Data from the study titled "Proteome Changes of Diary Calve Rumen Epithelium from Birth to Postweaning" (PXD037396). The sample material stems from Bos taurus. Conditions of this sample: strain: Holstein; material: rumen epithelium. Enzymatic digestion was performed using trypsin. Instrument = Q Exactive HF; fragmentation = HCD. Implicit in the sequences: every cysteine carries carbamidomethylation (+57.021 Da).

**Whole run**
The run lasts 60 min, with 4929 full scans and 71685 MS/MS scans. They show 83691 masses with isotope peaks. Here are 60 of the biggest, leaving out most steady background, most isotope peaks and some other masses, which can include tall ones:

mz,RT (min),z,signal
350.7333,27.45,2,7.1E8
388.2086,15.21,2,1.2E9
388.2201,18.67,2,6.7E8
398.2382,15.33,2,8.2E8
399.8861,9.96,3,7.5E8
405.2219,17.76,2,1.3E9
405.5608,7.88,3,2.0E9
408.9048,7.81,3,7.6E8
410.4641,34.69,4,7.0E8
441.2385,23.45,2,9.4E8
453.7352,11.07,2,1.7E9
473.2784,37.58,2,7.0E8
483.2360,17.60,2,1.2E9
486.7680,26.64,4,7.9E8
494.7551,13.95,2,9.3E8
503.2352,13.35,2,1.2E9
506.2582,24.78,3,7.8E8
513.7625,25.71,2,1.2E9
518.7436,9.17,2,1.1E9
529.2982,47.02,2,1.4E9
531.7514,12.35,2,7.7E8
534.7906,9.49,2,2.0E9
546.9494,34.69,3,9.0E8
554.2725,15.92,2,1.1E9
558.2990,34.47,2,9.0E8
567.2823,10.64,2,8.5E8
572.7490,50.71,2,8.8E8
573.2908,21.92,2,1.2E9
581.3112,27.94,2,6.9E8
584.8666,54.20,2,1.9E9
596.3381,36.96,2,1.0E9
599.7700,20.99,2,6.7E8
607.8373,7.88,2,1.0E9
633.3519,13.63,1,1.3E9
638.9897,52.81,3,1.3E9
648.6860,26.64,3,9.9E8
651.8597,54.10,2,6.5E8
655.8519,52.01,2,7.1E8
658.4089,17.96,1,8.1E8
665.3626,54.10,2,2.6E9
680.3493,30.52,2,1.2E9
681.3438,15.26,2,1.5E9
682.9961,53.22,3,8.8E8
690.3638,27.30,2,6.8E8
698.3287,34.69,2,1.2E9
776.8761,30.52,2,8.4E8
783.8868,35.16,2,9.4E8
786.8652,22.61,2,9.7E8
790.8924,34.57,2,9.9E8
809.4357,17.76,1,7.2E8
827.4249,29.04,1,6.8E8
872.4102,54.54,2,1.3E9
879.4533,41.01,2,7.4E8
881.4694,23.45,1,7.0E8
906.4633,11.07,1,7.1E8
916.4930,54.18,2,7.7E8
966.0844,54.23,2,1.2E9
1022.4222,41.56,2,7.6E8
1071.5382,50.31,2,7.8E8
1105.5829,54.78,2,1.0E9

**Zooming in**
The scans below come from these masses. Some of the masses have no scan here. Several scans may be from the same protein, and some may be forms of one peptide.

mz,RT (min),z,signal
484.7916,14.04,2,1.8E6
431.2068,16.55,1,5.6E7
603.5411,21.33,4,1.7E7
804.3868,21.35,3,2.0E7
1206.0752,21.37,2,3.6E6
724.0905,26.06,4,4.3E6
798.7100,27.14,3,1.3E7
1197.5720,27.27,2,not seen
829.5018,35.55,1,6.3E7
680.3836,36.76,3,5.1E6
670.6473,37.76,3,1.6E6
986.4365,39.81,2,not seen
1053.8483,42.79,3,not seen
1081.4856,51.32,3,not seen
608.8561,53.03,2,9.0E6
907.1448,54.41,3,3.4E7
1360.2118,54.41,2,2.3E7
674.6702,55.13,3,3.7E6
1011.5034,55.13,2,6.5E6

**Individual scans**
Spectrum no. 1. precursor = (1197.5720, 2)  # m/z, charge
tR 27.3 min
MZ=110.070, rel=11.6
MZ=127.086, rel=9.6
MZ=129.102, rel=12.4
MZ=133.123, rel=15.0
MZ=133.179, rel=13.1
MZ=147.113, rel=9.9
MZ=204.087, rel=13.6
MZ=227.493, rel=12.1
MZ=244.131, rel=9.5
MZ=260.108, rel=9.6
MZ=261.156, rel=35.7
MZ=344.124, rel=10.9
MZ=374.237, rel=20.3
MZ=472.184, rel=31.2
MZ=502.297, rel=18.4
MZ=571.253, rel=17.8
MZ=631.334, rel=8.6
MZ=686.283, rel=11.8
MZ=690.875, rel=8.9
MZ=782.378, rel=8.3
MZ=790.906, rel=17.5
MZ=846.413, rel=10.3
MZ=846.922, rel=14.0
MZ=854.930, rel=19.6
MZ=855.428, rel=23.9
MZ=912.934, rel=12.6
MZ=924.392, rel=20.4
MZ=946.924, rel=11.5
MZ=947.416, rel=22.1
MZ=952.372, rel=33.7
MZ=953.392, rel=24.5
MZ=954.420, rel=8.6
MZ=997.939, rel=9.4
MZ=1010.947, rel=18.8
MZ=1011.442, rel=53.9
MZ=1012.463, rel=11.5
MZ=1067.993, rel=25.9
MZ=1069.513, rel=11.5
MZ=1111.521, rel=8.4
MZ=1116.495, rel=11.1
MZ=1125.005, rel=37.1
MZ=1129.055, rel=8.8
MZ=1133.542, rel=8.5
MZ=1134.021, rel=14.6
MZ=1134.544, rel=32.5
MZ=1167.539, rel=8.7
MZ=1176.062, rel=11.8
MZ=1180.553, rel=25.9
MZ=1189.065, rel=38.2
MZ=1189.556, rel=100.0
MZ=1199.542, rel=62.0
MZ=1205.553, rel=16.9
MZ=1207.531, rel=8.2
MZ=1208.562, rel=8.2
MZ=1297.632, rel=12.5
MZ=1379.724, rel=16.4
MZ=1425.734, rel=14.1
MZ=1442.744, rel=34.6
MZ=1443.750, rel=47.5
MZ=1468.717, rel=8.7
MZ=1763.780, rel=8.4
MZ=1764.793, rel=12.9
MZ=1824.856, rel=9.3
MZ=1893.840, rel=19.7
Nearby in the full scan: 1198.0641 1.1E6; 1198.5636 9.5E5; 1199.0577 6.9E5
Candidate: (pyro)-QTMQVDEHPRPQTTMEQLNK
Certainty: fairly confident
Other possibilities: none in contention
Fragment ions: 147.11 y1, 261.16 y2, 374.24 y3, 502.30 y4, 631.33 y5, 1442.74 y12, 854.93 y14++, 344.12 b3, 472.18 b4, 571.25 b5, 686.28 b6, 952.37 b8, 1205.55 b10, 1763.78 b15, 946.92 b16++, 1010.95 b17++, 129.10 y1-H2O, 244.13 y2-NH3, 846.41 y7-NH3, 1425.73 y12-NH3, 1133.54 y19-NH3++, 924.39 a8, 1189.07 p-NH3++, 110.07 imm H, 855.43 y14++ iso1, 1189.56 p-NH3++ iso1, 1443.75 y12 iso1, 1764.79 b15 iso1

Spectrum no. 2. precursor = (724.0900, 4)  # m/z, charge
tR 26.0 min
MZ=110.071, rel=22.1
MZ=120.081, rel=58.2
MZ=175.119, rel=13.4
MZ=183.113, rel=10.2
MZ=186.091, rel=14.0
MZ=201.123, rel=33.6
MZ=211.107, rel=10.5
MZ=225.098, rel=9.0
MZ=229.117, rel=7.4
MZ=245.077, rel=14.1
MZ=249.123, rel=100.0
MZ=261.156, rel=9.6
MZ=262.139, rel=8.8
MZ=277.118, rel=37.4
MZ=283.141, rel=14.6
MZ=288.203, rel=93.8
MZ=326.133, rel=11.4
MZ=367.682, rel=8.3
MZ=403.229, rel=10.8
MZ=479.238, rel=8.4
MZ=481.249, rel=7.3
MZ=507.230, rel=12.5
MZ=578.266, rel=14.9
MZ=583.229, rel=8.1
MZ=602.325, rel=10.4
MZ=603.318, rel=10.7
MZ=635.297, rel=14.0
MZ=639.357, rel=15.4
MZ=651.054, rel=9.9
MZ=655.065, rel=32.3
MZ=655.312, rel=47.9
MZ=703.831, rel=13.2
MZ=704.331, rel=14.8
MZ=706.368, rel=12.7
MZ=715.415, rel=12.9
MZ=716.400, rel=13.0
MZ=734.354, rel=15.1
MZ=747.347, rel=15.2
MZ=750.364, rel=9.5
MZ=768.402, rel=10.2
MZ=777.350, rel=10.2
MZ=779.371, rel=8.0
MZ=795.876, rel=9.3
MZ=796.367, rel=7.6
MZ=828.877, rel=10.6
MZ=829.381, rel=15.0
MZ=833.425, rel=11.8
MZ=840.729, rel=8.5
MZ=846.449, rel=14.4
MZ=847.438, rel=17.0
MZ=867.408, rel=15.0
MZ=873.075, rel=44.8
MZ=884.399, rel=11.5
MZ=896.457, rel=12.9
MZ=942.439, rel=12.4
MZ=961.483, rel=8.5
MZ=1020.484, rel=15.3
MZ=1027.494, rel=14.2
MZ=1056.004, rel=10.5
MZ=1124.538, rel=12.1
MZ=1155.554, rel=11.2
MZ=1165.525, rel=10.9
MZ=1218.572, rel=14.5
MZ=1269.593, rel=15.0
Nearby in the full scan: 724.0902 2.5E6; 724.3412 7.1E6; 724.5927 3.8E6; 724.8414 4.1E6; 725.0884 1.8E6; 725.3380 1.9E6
Candidate: FEPGQSHAGVVQYSHNQMQEHVDLR
Certainty: confident
Other possibilities: none in contention
Fragment ions: 175.12 y1, 288.20 y2, 403.23 y3, 639.36 y5, 768.40 y6, 896.46 y7, 1027.49 y8, 1155.55 y9, 1269.59 y10, 635.30 y10++, 703.83 y11++, 747.35 y12++, 828.88 y13++, 942.44 y15++, 1020.48 y17++, 1056.00 y18++, 704.33 y18+++, 1124.54 y19++, 840.73 y22+++, 873.08 y23+++, 655.07 y23++++, 277.12 b2, 884.40 y14-NH3++, 249.12 a2, 201.12 internal DL-CO, 225.10 internal SH, 229.12 internal DL, 283.14 internal PGQ, 507.23 internal PGQSH, 578.27 internal PGQSHA, 110.07 imm H, 120.08 imm F, 655.31 y23++++ iso1, 829.38 y13++ iso1

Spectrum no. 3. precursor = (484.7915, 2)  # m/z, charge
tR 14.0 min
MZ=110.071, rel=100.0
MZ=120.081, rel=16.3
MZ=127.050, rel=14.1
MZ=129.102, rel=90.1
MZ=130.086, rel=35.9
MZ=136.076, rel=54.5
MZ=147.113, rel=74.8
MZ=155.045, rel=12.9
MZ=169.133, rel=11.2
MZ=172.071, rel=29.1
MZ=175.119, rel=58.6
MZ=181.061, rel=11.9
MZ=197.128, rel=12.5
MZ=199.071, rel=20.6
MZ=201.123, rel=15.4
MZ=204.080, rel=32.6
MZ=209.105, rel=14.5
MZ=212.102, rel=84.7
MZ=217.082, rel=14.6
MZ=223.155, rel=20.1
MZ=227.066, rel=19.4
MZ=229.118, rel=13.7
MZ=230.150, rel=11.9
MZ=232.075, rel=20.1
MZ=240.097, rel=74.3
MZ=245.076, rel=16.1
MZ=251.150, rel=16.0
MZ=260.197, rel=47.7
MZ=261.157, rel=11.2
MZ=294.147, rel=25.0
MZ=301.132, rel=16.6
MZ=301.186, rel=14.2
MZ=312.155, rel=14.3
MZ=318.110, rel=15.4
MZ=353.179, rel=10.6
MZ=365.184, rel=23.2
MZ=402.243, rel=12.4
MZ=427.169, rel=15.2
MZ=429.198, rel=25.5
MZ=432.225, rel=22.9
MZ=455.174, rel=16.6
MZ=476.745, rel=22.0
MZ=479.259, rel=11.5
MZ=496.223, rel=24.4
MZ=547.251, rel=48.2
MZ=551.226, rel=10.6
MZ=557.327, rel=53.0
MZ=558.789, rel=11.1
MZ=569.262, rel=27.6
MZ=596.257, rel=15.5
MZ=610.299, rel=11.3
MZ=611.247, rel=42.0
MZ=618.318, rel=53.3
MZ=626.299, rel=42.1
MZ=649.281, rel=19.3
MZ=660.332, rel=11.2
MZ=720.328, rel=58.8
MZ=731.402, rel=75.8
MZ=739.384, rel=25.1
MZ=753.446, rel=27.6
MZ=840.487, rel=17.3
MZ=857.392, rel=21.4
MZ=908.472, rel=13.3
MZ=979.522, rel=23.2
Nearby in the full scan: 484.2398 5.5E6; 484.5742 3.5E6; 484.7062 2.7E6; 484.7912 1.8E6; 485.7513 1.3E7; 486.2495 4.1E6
Candidate: KSPVPAELK
Certainty: fairly confident
Other possibilities: none in contention
Fragment ions: 147.11 y1, 260.20 y2, 557.33 y5, 753.45 y7, 840.49 y8, 129.10 y1-H2O, 130.09 y1-NH3

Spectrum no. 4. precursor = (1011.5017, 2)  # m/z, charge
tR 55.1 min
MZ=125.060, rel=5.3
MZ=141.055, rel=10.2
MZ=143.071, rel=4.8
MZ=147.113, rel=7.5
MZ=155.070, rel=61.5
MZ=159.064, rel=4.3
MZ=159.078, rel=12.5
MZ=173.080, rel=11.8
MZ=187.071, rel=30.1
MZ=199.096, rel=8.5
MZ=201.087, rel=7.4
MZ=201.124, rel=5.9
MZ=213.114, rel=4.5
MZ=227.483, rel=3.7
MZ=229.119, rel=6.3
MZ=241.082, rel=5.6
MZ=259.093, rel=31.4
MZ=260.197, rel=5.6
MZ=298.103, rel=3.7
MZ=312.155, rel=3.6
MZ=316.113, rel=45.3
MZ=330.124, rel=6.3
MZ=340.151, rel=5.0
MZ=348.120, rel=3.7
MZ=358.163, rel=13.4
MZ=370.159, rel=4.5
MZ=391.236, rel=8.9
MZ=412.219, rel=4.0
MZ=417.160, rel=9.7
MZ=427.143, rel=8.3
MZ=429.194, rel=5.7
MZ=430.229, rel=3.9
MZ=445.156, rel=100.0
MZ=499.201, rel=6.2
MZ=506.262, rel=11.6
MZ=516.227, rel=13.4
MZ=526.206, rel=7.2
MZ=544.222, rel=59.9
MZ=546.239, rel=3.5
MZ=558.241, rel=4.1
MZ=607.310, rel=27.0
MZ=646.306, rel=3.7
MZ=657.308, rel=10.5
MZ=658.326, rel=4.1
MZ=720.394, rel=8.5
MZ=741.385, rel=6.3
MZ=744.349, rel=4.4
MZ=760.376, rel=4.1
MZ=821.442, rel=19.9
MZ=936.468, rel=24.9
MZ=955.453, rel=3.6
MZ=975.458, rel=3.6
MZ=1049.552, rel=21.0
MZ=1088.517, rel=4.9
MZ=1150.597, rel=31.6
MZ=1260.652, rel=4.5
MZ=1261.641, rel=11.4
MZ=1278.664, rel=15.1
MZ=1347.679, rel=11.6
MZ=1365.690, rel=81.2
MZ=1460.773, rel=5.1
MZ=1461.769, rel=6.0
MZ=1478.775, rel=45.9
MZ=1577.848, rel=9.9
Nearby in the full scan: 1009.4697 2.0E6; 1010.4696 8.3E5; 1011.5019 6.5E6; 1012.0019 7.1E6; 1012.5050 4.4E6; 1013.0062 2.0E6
Candidate: DAEEVISQTIDTITDMIK
Certainty: confident
Other possibilities: none in contention
Fragment ions: 147.11 y1, 260.20 y2, 391.24 y3, 506.26 y4, 607.31 y5, 720.39 y6, 821.44 y7, 936.47 y8, 1049.55 y9, 1150.60 y10, 1278.66 y11, 1365.69 y12, 1478.78 y13, 1577.85 y14, 187.07 b2, 316.11 b3, 445.16 b4, 544.22 b5, 657.31 b6, 1260.65 y11-H2O, 1261.64 y11-NH3, 1347.68 y12-H2O, 1460.77 y13-H2O, 298.10 b3-H2O, 427.14 b4-H2O, 159.08 a2, 417.16 a4, 516.23 a5, 201.09 internal AE, 201.12 internal IS, 229.12 internal EV, 241.08 internal EE-H2O, 259.09 internal EE, 348.12 internal TDM, 429.19 internal AEEV, 430.23 internal ISQT, 1461.77 y13-H2O iso1

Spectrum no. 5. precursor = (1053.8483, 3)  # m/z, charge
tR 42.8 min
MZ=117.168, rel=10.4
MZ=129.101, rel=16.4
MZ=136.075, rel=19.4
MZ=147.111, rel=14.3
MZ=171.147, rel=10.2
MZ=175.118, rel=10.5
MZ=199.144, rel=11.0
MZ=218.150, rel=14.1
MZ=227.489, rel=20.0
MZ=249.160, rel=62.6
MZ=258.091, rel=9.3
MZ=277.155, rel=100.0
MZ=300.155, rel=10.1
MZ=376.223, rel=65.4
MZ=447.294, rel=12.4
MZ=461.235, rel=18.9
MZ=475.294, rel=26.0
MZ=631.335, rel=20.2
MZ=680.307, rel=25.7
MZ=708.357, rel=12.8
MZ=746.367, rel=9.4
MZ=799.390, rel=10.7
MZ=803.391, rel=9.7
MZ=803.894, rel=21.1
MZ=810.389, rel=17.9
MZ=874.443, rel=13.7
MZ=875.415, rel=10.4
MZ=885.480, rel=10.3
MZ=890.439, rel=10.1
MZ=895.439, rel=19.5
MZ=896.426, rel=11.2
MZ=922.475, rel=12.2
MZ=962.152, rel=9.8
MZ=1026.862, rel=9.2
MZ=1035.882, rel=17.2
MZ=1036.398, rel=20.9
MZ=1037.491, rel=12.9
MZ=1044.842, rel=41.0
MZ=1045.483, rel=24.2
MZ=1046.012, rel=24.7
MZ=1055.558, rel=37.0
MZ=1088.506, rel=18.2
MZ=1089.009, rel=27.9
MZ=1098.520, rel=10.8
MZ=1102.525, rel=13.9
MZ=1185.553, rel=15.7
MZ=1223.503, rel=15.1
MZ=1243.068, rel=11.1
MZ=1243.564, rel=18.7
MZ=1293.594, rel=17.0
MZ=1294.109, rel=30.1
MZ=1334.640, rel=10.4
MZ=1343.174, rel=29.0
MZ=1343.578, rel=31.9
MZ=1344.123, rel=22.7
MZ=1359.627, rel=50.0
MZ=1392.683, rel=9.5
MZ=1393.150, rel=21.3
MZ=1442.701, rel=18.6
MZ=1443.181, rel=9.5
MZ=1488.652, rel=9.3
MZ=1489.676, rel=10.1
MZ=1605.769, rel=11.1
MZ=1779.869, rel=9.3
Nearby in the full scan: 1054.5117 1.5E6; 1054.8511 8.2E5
Candidate: YLVVVTDGHPLEGYKEPCGGLEDAVNEAK
Certainty: confident
Other possibilities: none in contention
Fragment ions: 147.11 y1, 218.15 y2, 461.24 y4, 631.34 y6, 746.37 y7, 875.42 y8, 1102.53 y11, 1359.63 y13, 680.31 y13++, 1488.65 y14, 1088.51 y20++, 1185.55 y22++, 1243.07 y23++, 1293.59 y24++, 1392.68 y26++, 277.16 b2, 376.22 b3, 475.29 b4, 129.10 y1-H2O, 249.16 a2, 447.29 a4, 171.15 internal VV-CO, 199.14 internal VV, 258.09 internal PC, 300.16 internal LEG, 136.08 imm Y, 1089.01 y20++ iso1, 1243.56 y23++ iso1

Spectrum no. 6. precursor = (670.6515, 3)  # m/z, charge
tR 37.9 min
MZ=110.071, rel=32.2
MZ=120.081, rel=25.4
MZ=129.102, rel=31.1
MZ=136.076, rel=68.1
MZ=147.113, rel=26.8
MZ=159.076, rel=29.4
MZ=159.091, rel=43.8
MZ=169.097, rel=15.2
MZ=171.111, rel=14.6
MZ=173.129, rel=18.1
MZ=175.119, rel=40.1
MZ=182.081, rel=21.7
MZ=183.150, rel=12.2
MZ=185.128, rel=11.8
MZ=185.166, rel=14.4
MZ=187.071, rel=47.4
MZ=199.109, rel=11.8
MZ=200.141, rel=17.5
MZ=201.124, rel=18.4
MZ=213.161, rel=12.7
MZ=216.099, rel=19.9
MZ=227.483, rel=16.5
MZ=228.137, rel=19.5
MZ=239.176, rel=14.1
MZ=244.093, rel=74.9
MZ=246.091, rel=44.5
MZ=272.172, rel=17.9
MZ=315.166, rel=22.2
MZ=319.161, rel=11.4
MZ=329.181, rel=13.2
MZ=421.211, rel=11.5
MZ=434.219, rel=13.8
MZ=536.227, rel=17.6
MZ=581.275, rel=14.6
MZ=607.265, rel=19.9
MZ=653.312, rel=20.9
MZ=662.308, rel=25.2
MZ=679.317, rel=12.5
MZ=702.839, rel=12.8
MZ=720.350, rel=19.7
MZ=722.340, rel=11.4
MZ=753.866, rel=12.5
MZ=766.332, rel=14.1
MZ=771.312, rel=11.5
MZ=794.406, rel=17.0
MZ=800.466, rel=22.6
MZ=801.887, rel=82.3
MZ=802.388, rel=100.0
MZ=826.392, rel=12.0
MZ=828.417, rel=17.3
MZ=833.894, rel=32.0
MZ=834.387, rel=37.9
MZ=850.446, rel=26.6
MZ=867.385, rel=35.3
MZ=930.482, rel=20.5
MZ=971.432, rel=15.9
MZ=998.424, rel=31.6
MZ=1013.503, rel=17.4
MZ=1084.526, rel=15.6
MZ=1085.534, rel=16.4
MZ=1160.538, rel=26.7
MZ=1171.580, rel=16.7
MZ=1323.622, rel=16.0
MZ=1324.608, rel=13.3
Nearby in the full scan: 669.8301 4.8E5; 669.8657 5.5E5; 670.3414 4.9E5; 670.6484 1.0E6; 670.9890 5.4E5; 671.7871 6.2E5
Candidate: MNLSQLYGSSTSGHIVCR
Certainty: fairly confident
Other possibilities: none in contention
Fragment ions: 175.12 y1, 434.22 y3, 828.42 y7, 1160.54 y11, 1323.62 y12, 662.31 y12++, 826.39 y15++, 246.09 b2, 1085.53 y10-H2O, 653.31 y12-H2O++, 315.17 internal NLS, 329.18 internal LSQ, 421.21 internal LYGS, 110.07 imm H, 136.08 imm Y

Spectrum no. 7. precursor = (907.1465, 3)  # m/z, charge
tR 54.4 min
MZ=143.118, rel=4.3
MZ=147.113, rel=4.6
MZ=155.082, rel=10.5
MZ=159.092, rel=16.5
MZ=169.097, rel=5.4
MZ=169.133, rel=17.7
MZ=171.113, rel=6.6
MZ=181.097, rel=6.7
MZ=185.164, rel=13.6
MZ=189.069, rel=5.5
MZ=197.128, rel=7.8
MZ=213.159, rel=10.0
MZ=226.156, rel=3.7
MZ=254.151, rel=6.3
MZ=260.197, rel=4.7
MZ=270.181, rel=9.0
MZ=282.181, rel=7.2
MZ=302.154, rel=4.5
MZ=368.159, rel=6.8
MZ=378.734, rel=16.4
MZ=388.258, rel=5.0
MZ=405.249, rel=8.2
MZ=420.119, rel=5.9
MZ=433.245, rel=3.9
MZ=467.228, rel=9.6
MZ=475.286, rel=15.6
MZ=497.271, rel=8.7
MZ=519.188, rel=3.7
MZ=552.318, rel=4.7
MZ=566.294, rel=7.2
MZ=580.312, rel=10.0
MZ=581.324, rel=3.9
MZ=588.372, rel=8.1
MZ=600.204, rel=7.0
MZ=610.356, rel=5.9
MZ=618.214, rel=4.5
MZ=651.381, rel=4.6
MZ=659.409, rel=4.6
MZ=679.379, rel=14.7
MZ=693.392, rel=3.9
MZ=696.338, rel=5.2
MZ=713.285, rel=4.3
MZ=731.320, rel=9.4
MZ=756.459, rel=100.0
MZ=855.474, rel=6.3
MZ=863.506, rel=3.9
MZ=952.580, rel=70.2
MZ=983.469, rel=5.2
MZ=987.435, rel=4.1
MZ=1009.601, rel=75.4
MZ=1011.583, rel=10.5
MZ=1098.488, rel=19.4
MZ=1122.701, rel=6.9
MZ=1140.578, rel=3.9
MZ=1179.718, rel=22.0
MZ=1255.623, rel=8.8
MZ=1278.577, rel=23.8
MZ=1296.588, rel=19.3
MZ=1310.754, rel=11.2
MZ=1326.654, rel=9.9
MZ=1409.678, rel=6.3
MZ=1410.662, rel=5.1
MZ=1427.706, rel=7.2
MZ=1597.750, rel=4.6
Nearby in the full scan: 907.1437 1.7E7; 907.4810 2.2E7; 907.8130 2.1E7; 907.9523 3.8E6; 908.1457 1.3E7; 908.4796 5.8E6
Candidate: IVGYFVSGCDPTIMGIGPVPAISGALK
Certainty: confident
Other possibilities: none in contention
Fragment ions: 147.11 y1, 260.20 y2, 388.26 y4, 475.29 y5, 588.37 y6, 659.41 y7, 756.46 y8, 378.73 y8++, 952.58 y10, 1009.60 y11, 1122.70 y12, 1179.72 y13, 1310.75 y14, 213.16 b2, 270.18 b3, 433.25 b4, 580.31 b5, 679.38 b6, 983.47 b9, 1098.49 b10, 1296.59 b12, 1409.68 b13, 1597.75 b15, 1278.58 b12-H2O, 185.16 a2, 405.25 a4, 552.32 a5, 143.12 internal GI-CO, 155.08 internal GP, 169.10 internal PA, 169.13 internal PV-CO, 171.11 internal GI, 189.07 internal MG, 197.13 internal PV, 254.15 internal GPV, 282.18 internal PAI, 302.15 internal IMG, 368.16 internal GYF, 420.12 internal SGCD, 467.23 internal VGYF, 497.27 internal PAISGA

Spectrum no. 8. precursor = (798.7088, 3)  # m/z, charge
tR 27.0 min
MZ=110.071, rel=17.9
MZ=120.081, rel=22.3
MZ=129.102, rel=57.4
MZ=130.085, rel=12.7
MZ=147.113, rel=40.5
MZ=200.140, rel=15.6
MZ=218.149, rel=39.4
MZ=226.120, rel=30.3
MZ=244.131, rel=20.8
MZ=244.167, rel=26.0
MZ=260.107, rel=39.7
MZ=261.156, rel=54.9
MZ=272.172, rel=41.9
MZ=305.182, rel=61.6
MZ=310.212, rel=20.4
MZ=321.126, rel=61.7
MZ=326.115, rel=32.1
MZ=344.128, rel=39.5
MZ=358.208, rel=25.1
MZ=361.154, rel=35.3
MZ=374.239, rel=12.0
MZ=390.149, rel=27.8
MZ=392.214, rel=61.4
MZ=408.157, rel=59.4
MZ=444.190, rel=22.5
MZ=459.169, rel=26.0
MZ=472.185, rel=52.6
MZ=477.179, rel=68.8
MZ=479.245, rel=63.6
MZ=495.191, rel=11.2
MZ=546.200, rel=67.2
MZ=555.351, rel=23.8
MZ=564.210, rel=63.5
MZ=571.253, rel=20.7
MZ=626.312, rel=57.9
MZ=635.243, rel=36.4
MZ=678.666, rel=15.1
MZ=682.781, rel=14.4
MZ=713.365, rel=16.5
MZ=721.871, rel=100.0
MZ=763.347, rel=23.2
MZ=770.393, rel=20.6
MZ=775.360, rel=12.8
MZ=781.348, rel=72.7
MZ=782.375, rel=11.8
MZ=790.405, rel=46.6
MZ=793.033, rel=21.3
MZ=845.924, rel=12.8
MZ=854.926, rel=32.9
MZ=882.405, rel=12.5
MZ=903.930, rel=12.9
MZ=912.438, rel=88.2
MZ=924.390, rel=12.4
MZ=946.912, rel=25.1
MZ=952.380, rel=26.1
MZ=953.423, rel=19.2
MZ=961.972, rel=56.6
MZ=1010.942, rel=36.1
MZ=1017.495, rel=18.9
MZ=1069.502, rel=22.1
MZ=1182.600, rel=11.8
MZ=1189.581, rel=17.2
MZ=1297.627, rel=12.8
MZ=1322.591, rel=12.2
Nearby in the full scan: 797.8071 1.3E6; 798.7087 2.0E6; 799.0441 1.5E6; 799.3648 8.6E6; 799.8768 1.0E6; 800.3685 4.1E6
The same neutral mass as scan 1, in a different charge state and at about the same time. The peaks in common include that scan's b5, b8, b16++, b17++, y1, y2, y3 and y14++.
Candidate: (pyro)-QTMQVDEHPRPQTTMEQLNK
Certainty: confident
Other possibilities: none in contention
Fragment ions: 147.11 y1, 261.16 y2, 374.24 y3, 1189.58 y10, 721.87 y12++, 790.41 y13++, 854.93 y14++, 912.44 y15++, 961.97 y16++, 344.13 b3, 472.19 b4, 571.25 b5, 952.38 b8, 882.41 b15++, 946.91 b16++, 1010.94 b17++, 129.10 y1-H2O, 130.09 y1-NH3, 244.13 y2-NH3, 713.37 y12-NH3++, 845.92 y14-H2O++, 903.93 y15-NH3++, 1017.50 y17-NH3++, 326.12 b3-H2O, 444.19 a4, 924.39 a8, 793.03 p-NH3+++, 361.15 internal TMQ, 110.07 imm H

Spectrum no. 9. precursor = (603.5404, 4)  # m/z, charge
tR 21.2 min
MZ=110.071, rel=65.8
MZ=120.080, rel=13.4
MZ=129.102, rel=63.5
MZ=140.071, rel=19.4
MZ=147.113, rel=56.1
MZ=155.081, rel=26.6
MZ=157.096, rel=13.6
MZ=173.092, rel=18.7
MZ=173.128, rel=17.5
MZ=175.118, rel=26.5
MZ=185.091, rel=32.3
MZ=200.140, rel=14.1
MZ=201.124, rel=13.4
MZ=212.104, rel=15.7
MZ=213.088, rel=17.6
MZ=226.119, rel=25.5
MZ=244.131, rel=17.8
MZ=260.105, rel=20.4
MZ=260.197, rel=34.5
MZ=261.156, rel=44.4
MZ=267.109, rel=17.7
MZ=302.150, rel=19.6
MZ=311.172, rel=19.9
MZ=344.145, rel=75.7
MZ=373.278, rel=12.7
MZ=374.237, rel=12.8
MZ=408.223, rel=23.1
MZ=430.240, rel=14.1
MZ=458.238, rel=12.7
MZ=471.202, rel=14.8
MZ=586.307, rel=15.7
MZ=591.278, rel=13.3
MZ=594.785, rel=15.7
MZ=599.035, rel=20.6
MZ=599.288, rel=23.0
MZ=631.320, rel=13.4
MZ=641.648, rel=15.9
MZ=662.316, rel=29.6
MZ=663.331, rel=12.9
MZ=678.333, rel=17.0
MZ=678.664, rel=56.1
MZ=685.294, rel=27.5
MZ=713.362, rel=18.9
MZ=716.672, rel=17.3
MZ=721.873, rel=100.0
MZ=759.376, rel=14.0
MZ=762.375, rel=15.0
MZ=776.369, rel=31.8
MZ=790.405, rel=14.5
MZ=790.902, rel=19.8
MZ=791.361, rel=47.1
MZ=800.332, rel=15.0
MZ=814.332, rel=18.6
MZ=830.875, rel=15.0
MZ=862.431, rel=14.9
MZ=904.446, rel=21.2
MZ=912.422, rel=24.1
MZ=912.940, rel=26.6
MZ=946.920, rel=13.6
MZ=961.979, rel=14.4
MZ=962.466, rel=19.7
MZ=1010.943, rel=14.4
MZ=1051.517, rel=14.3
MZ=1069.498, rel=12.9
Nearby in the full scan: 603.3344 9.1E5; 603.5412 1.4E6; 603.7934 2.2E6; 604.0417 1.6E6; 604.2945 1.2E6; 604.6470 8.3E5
Relative to scan 1, this peptide measures about 17.00 Da heavier. Shared peaks include scan 1's y1, y2 and y3.
Candidate: QTMQVDEHPRPQTTMEQLNK
Certainty: fairly confident
Other possibilities: none in contention
Fragment ions: 147.11 y1, 261.16 y2, 374.24 y3, 762.38 y6, 721.87 y12++, 790.41 y13++, 912.42 y15++, 961.98 y16++, 641.65 y16+++, 129.10 y1-H2O, 244.13 y2-NH3, 713.36 y12-NH3++, 212.10 b2-H2O, 213.09 b2-NH3, 471.20 b4-H2O, 685.29 b6-H2O, 814.33 b7-H2O, 946.92 b16-NH3++, 1010.94 b17-NH3++, 599.04 p-H2O++++, 599.29 p-NH3++++, 344.15 internal VDE, 110.07 imm H, 790.90 y13++ iso1

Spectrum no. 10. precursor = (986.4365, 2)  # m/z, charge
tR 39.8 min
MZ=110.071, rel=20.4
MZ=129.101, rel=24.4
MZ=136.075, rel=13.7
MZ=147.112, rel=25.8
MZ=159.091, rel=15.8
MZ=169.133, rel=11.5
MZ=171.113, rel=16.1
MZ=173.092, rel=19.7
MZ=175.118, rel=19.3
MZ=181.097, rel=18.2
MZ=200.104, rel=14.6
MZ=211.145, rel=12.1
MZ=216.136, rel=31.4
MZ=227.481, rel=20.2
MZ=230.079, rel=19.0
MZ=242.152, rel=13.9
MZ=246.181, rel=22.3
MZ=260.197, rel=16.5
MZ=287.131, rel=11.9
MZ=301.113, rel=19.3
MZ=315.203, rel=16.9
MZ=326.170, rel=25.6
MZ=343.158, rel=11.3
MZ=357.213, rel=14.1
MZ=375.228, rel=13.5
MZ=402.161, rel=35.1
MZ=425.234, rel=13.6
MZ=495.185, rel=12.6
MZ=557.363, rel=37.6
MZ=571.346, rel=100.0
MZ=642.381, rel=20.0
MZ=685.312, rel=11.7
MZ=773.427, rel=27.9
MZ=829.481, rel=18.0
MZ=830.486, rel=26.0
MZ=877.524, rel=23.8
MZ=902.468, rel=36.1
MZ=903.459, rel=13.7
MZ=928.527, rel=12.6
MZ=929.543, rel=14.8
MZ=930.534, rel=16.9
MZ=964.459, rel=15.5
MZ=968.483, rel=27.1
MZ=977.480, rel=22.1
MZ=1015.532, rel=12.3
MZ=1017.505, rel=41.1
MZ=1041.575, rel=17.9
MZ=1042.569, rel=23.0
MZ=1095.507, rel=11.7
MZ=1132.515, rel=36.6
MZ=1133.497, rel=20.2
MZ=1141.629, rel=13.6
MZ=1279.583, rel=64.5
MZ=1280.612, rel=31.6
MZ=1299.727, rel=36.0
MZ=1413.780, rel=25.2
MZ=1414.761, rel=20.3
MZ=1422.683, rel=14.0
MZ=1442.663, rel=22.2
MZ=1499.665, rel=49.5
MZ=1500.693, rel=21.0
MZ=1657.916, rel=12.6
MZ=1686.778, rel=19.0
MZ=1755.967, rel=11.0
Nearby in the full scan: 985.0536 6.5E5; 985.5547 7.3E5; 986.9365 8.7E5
Candidate: TANDAGYFDN(deam)EMAPVEVK
Certainty: confident
Other possibilities: none in contention
Fragment ions: 147.11 y1, 246.18 y2, 375.23 y3, 571.35 y5, 642.38 y6, 773.43 y7, 902.47 y8, 1017.51 y9, 1132.52 y10, 1279.58 y11, 1442.66 y12, 1499.67 y13, 173.09 b2, 287.13 b3, 402.16 b4, 129.10 y1-H2O, 357.21 y3-H2O, 301.11 internal AND, 326.17 internal PVE, 136.08 imm Y

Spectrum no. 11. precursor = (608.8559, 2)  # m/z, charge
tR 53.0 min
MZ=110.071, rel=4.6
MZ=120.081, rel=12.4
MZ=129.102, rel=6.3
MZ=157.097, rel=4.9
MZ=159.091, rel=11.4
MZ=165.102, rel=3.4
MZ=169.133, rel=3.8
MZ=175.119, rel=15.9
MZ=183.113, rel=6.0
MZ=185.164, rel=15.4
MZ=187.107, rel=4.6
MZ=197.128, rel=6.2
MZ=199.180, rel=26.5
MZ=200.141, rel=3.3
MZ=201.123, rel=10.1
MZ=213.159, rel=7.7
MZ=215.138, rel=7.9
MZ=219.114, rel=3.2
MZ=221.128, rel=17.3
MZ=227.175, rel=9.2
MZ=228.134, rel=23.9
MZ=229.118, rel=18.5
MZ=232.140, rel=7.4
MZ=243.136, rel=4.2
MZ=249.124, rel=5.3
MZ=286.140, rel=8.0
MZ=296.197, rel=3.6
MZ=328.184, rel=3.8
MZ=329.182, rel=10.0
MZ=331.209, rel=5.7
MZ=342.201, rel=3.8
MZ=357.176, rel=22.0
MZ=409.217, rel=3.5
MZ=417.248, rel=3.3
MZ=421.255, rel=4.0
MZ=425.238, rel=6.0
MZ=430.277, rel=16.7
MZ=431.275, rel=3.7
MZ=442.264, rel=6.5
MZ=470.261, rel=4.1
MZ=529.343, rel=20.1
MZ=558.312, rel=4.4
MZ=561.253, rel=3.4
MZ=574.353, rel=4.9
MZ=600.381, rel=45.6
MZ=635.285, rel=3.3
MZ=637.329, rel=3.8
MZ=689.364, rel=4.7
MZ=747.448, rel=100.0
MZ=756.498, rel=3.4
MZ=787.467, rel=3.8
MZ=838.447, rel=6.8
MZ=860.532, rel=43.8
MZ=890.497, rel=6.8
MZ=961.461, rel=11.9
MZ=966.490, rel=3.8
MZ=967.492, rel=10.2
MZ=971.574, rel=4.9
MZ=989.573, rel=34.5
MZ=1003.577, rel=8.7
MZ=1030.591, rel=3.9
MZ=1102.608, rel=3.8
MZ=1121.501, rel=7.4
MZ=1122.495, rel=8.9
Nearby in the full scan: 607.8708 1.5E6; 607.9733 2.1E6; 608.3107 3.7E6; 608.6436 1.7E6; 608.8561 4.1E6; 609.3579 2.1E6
Candidate: AGVEIFAVVVGR
Certainty: confident
Other possibilities: none in contention
Fragment ions: 175.12 y1, 232.14 y2, 331.21 y3, 430.28 y4, 529.34 y5, 600.38 y6, 747.45 y7, 860.53 y8, 989.57 y9, 228.13 b3, 357.18 b4, 470.26 b5, 971.57 y9-H2O, 200.14 a3, 329.18 a4, 442.26 a5, 129.10 internal GV-CO, 157.10 internal GV, 201.12 internal VE-CO, 215.14 internal EI-CO, 219.11 internal FA, 229.12 internal VE, 243.14 internal EI, 286.14 internal GVE, 342.20 internal VEI, 417.25 internal FAVV, 120.08 imm F

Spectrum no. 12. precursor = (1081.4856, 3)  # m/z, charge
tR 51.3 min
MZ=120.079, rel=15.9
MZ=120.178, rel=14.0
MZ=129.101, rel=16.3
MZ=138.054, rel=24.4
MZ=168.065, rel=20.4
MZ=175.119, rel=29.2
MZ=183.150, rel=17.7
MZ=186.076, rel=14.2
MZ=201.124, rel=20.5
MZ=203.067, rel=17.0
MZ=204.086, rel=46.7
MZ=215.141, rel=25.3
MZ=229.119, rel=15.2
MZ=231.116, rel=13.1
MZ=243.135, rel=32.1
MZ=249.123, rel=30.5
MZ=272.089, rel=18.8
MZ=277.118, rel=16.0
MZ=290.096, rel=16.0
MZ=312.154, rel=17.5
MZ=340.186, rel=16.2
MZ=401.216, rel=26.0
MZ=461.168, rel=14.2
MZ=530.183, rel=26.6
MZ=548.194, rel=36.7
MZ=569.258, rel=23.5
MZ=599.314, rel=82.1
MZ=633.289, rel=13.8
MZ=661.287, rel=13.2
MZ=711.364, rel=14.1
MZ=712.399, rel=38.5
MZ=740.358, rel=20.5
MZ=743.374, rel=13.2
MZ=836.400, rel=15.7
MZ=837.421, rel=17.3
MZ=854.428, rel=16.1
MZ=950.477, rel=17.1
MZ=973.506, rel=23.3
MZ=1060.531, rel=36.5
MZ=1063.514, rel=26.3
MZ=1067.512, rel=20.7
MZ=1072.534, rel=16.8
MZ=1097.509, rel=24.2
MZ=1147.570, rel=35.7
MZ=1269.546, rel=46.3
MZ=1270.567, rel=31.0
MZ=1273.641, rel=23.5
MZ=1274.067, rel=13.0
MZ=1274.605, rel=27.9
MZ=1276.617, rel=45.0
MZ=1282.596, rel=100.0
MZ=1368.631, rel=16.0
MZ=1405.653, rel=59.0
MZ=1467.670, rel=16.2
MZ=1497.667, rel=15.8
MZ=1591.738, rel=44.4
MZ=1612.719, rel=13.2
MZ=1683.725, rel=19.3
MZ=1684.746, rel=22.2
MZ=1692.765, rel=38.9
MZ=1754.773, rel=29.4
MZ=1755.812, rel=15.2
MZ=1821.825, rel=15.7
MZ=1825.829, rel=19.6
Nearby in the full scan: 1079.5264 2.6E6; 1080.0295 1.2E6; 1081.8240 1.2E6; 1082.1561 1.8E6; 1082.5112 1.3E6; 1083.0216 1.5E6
Candidate: EFSDSIPLENDGLAAADEVGDFNSESKEEK
Certainty: fairly confident
Other possibilities: none in contention
Fragment ions: 836.40 y7, 1097.51 y9, 1269.55 y11, 1368.63 y12, 1497.67 y13, 1612.72 y14, 1683.73 y15, 1754.77 y16, 1825.83 y17, 1282.60 y24++, 277.12 b2, 129.10 y1-H2O, 1274.07 y24-NH3++, 461.17 b4-H2O, 548.19 b5-H2O, 661.29 b6-H2O, 249.12 a2, 272.09 internal SDS-H2O, 290.10 internal SDS, 340.19 internal PLE, 569.26 internal PLEND, 120.08 imm F

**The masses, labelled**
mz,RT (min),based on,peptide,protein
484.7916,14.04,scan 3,KSPVPAELK,LRRFIP1
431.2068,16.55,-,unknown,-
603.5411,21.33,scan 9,QTMQVDEHPRPQTTMEQLNK,ACAA2
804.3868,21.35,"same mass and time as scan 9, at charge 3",QTMQVDEHPRPQTTMEQLNK,ACAA2
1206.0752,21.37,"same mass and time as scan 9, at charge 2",QTMQVDEHPRPQTTMEQLNK,ACAA2
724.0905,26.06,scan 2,FEPGQSHAGVVQYSHNQMQEHVDLR,COL6A1
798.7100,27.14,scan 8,(pyro)-QTMQVDEHPRPQTTMEQLNK,ACAA2
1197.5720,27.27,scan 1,(pyro)-QTMQVDEHPRPQTTMEQLNK,ACAA2
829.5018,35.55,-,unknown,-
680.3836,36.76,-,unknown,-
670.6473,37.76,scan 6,MNLSQLYGSSTSGHIVCR,NUP160
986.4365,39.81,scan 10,TANDAGYFDN(deam)EMAPVEVK,ACAA2
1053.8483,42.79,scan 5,YLVVVTDGHPLEGYKEPCGGLEDAVNEAK,COL6A1
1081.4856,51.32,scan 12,EFSDSIPLENDGLAAADEVGDFNSESKEEK,LRRFIP1
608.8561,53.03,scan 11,AGVEIFAVVVGR,COL6A1
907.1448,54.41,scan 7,IVGYFVSGCDPTIMGIGPVPAISGALK,ACAA2
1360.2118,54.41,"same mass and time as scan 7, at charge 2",IVGYFVSGCDPTIMGIGPVPAISGALK,ACAA2
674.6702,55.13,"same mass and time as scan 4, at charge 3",DAEEVISQTIDTITDMIK,COL6A1
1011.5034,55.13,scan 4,DAEEVISQTIDTITDMIK,COL6A1

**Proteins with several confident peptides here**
- Scans 1, 7, 8, 9 and 10: 3 peptides of 3-ketoacyl-CoA thiolase, mitochondrial (ACAA2, Q3T0R7). These scans cover residues 192-209, 215-234 and 279-305 of its 397 residues.
- Scans 2, 4, 5 and 11: 4 peptides of Collagen alpha-1(VI) chain (COL6A1, E1BI98). These scans cover residues 152-180, 223-240, 653-677 and 964-975 of its 1027 residues.
- Scans 3 and 12: 2 peptides of LRR binding FLII interacting protein 1 (LRRFIP1, A0A3Q1MHP5). These scans cover residues 868-876 and 1041-1070 of its 1086 residues.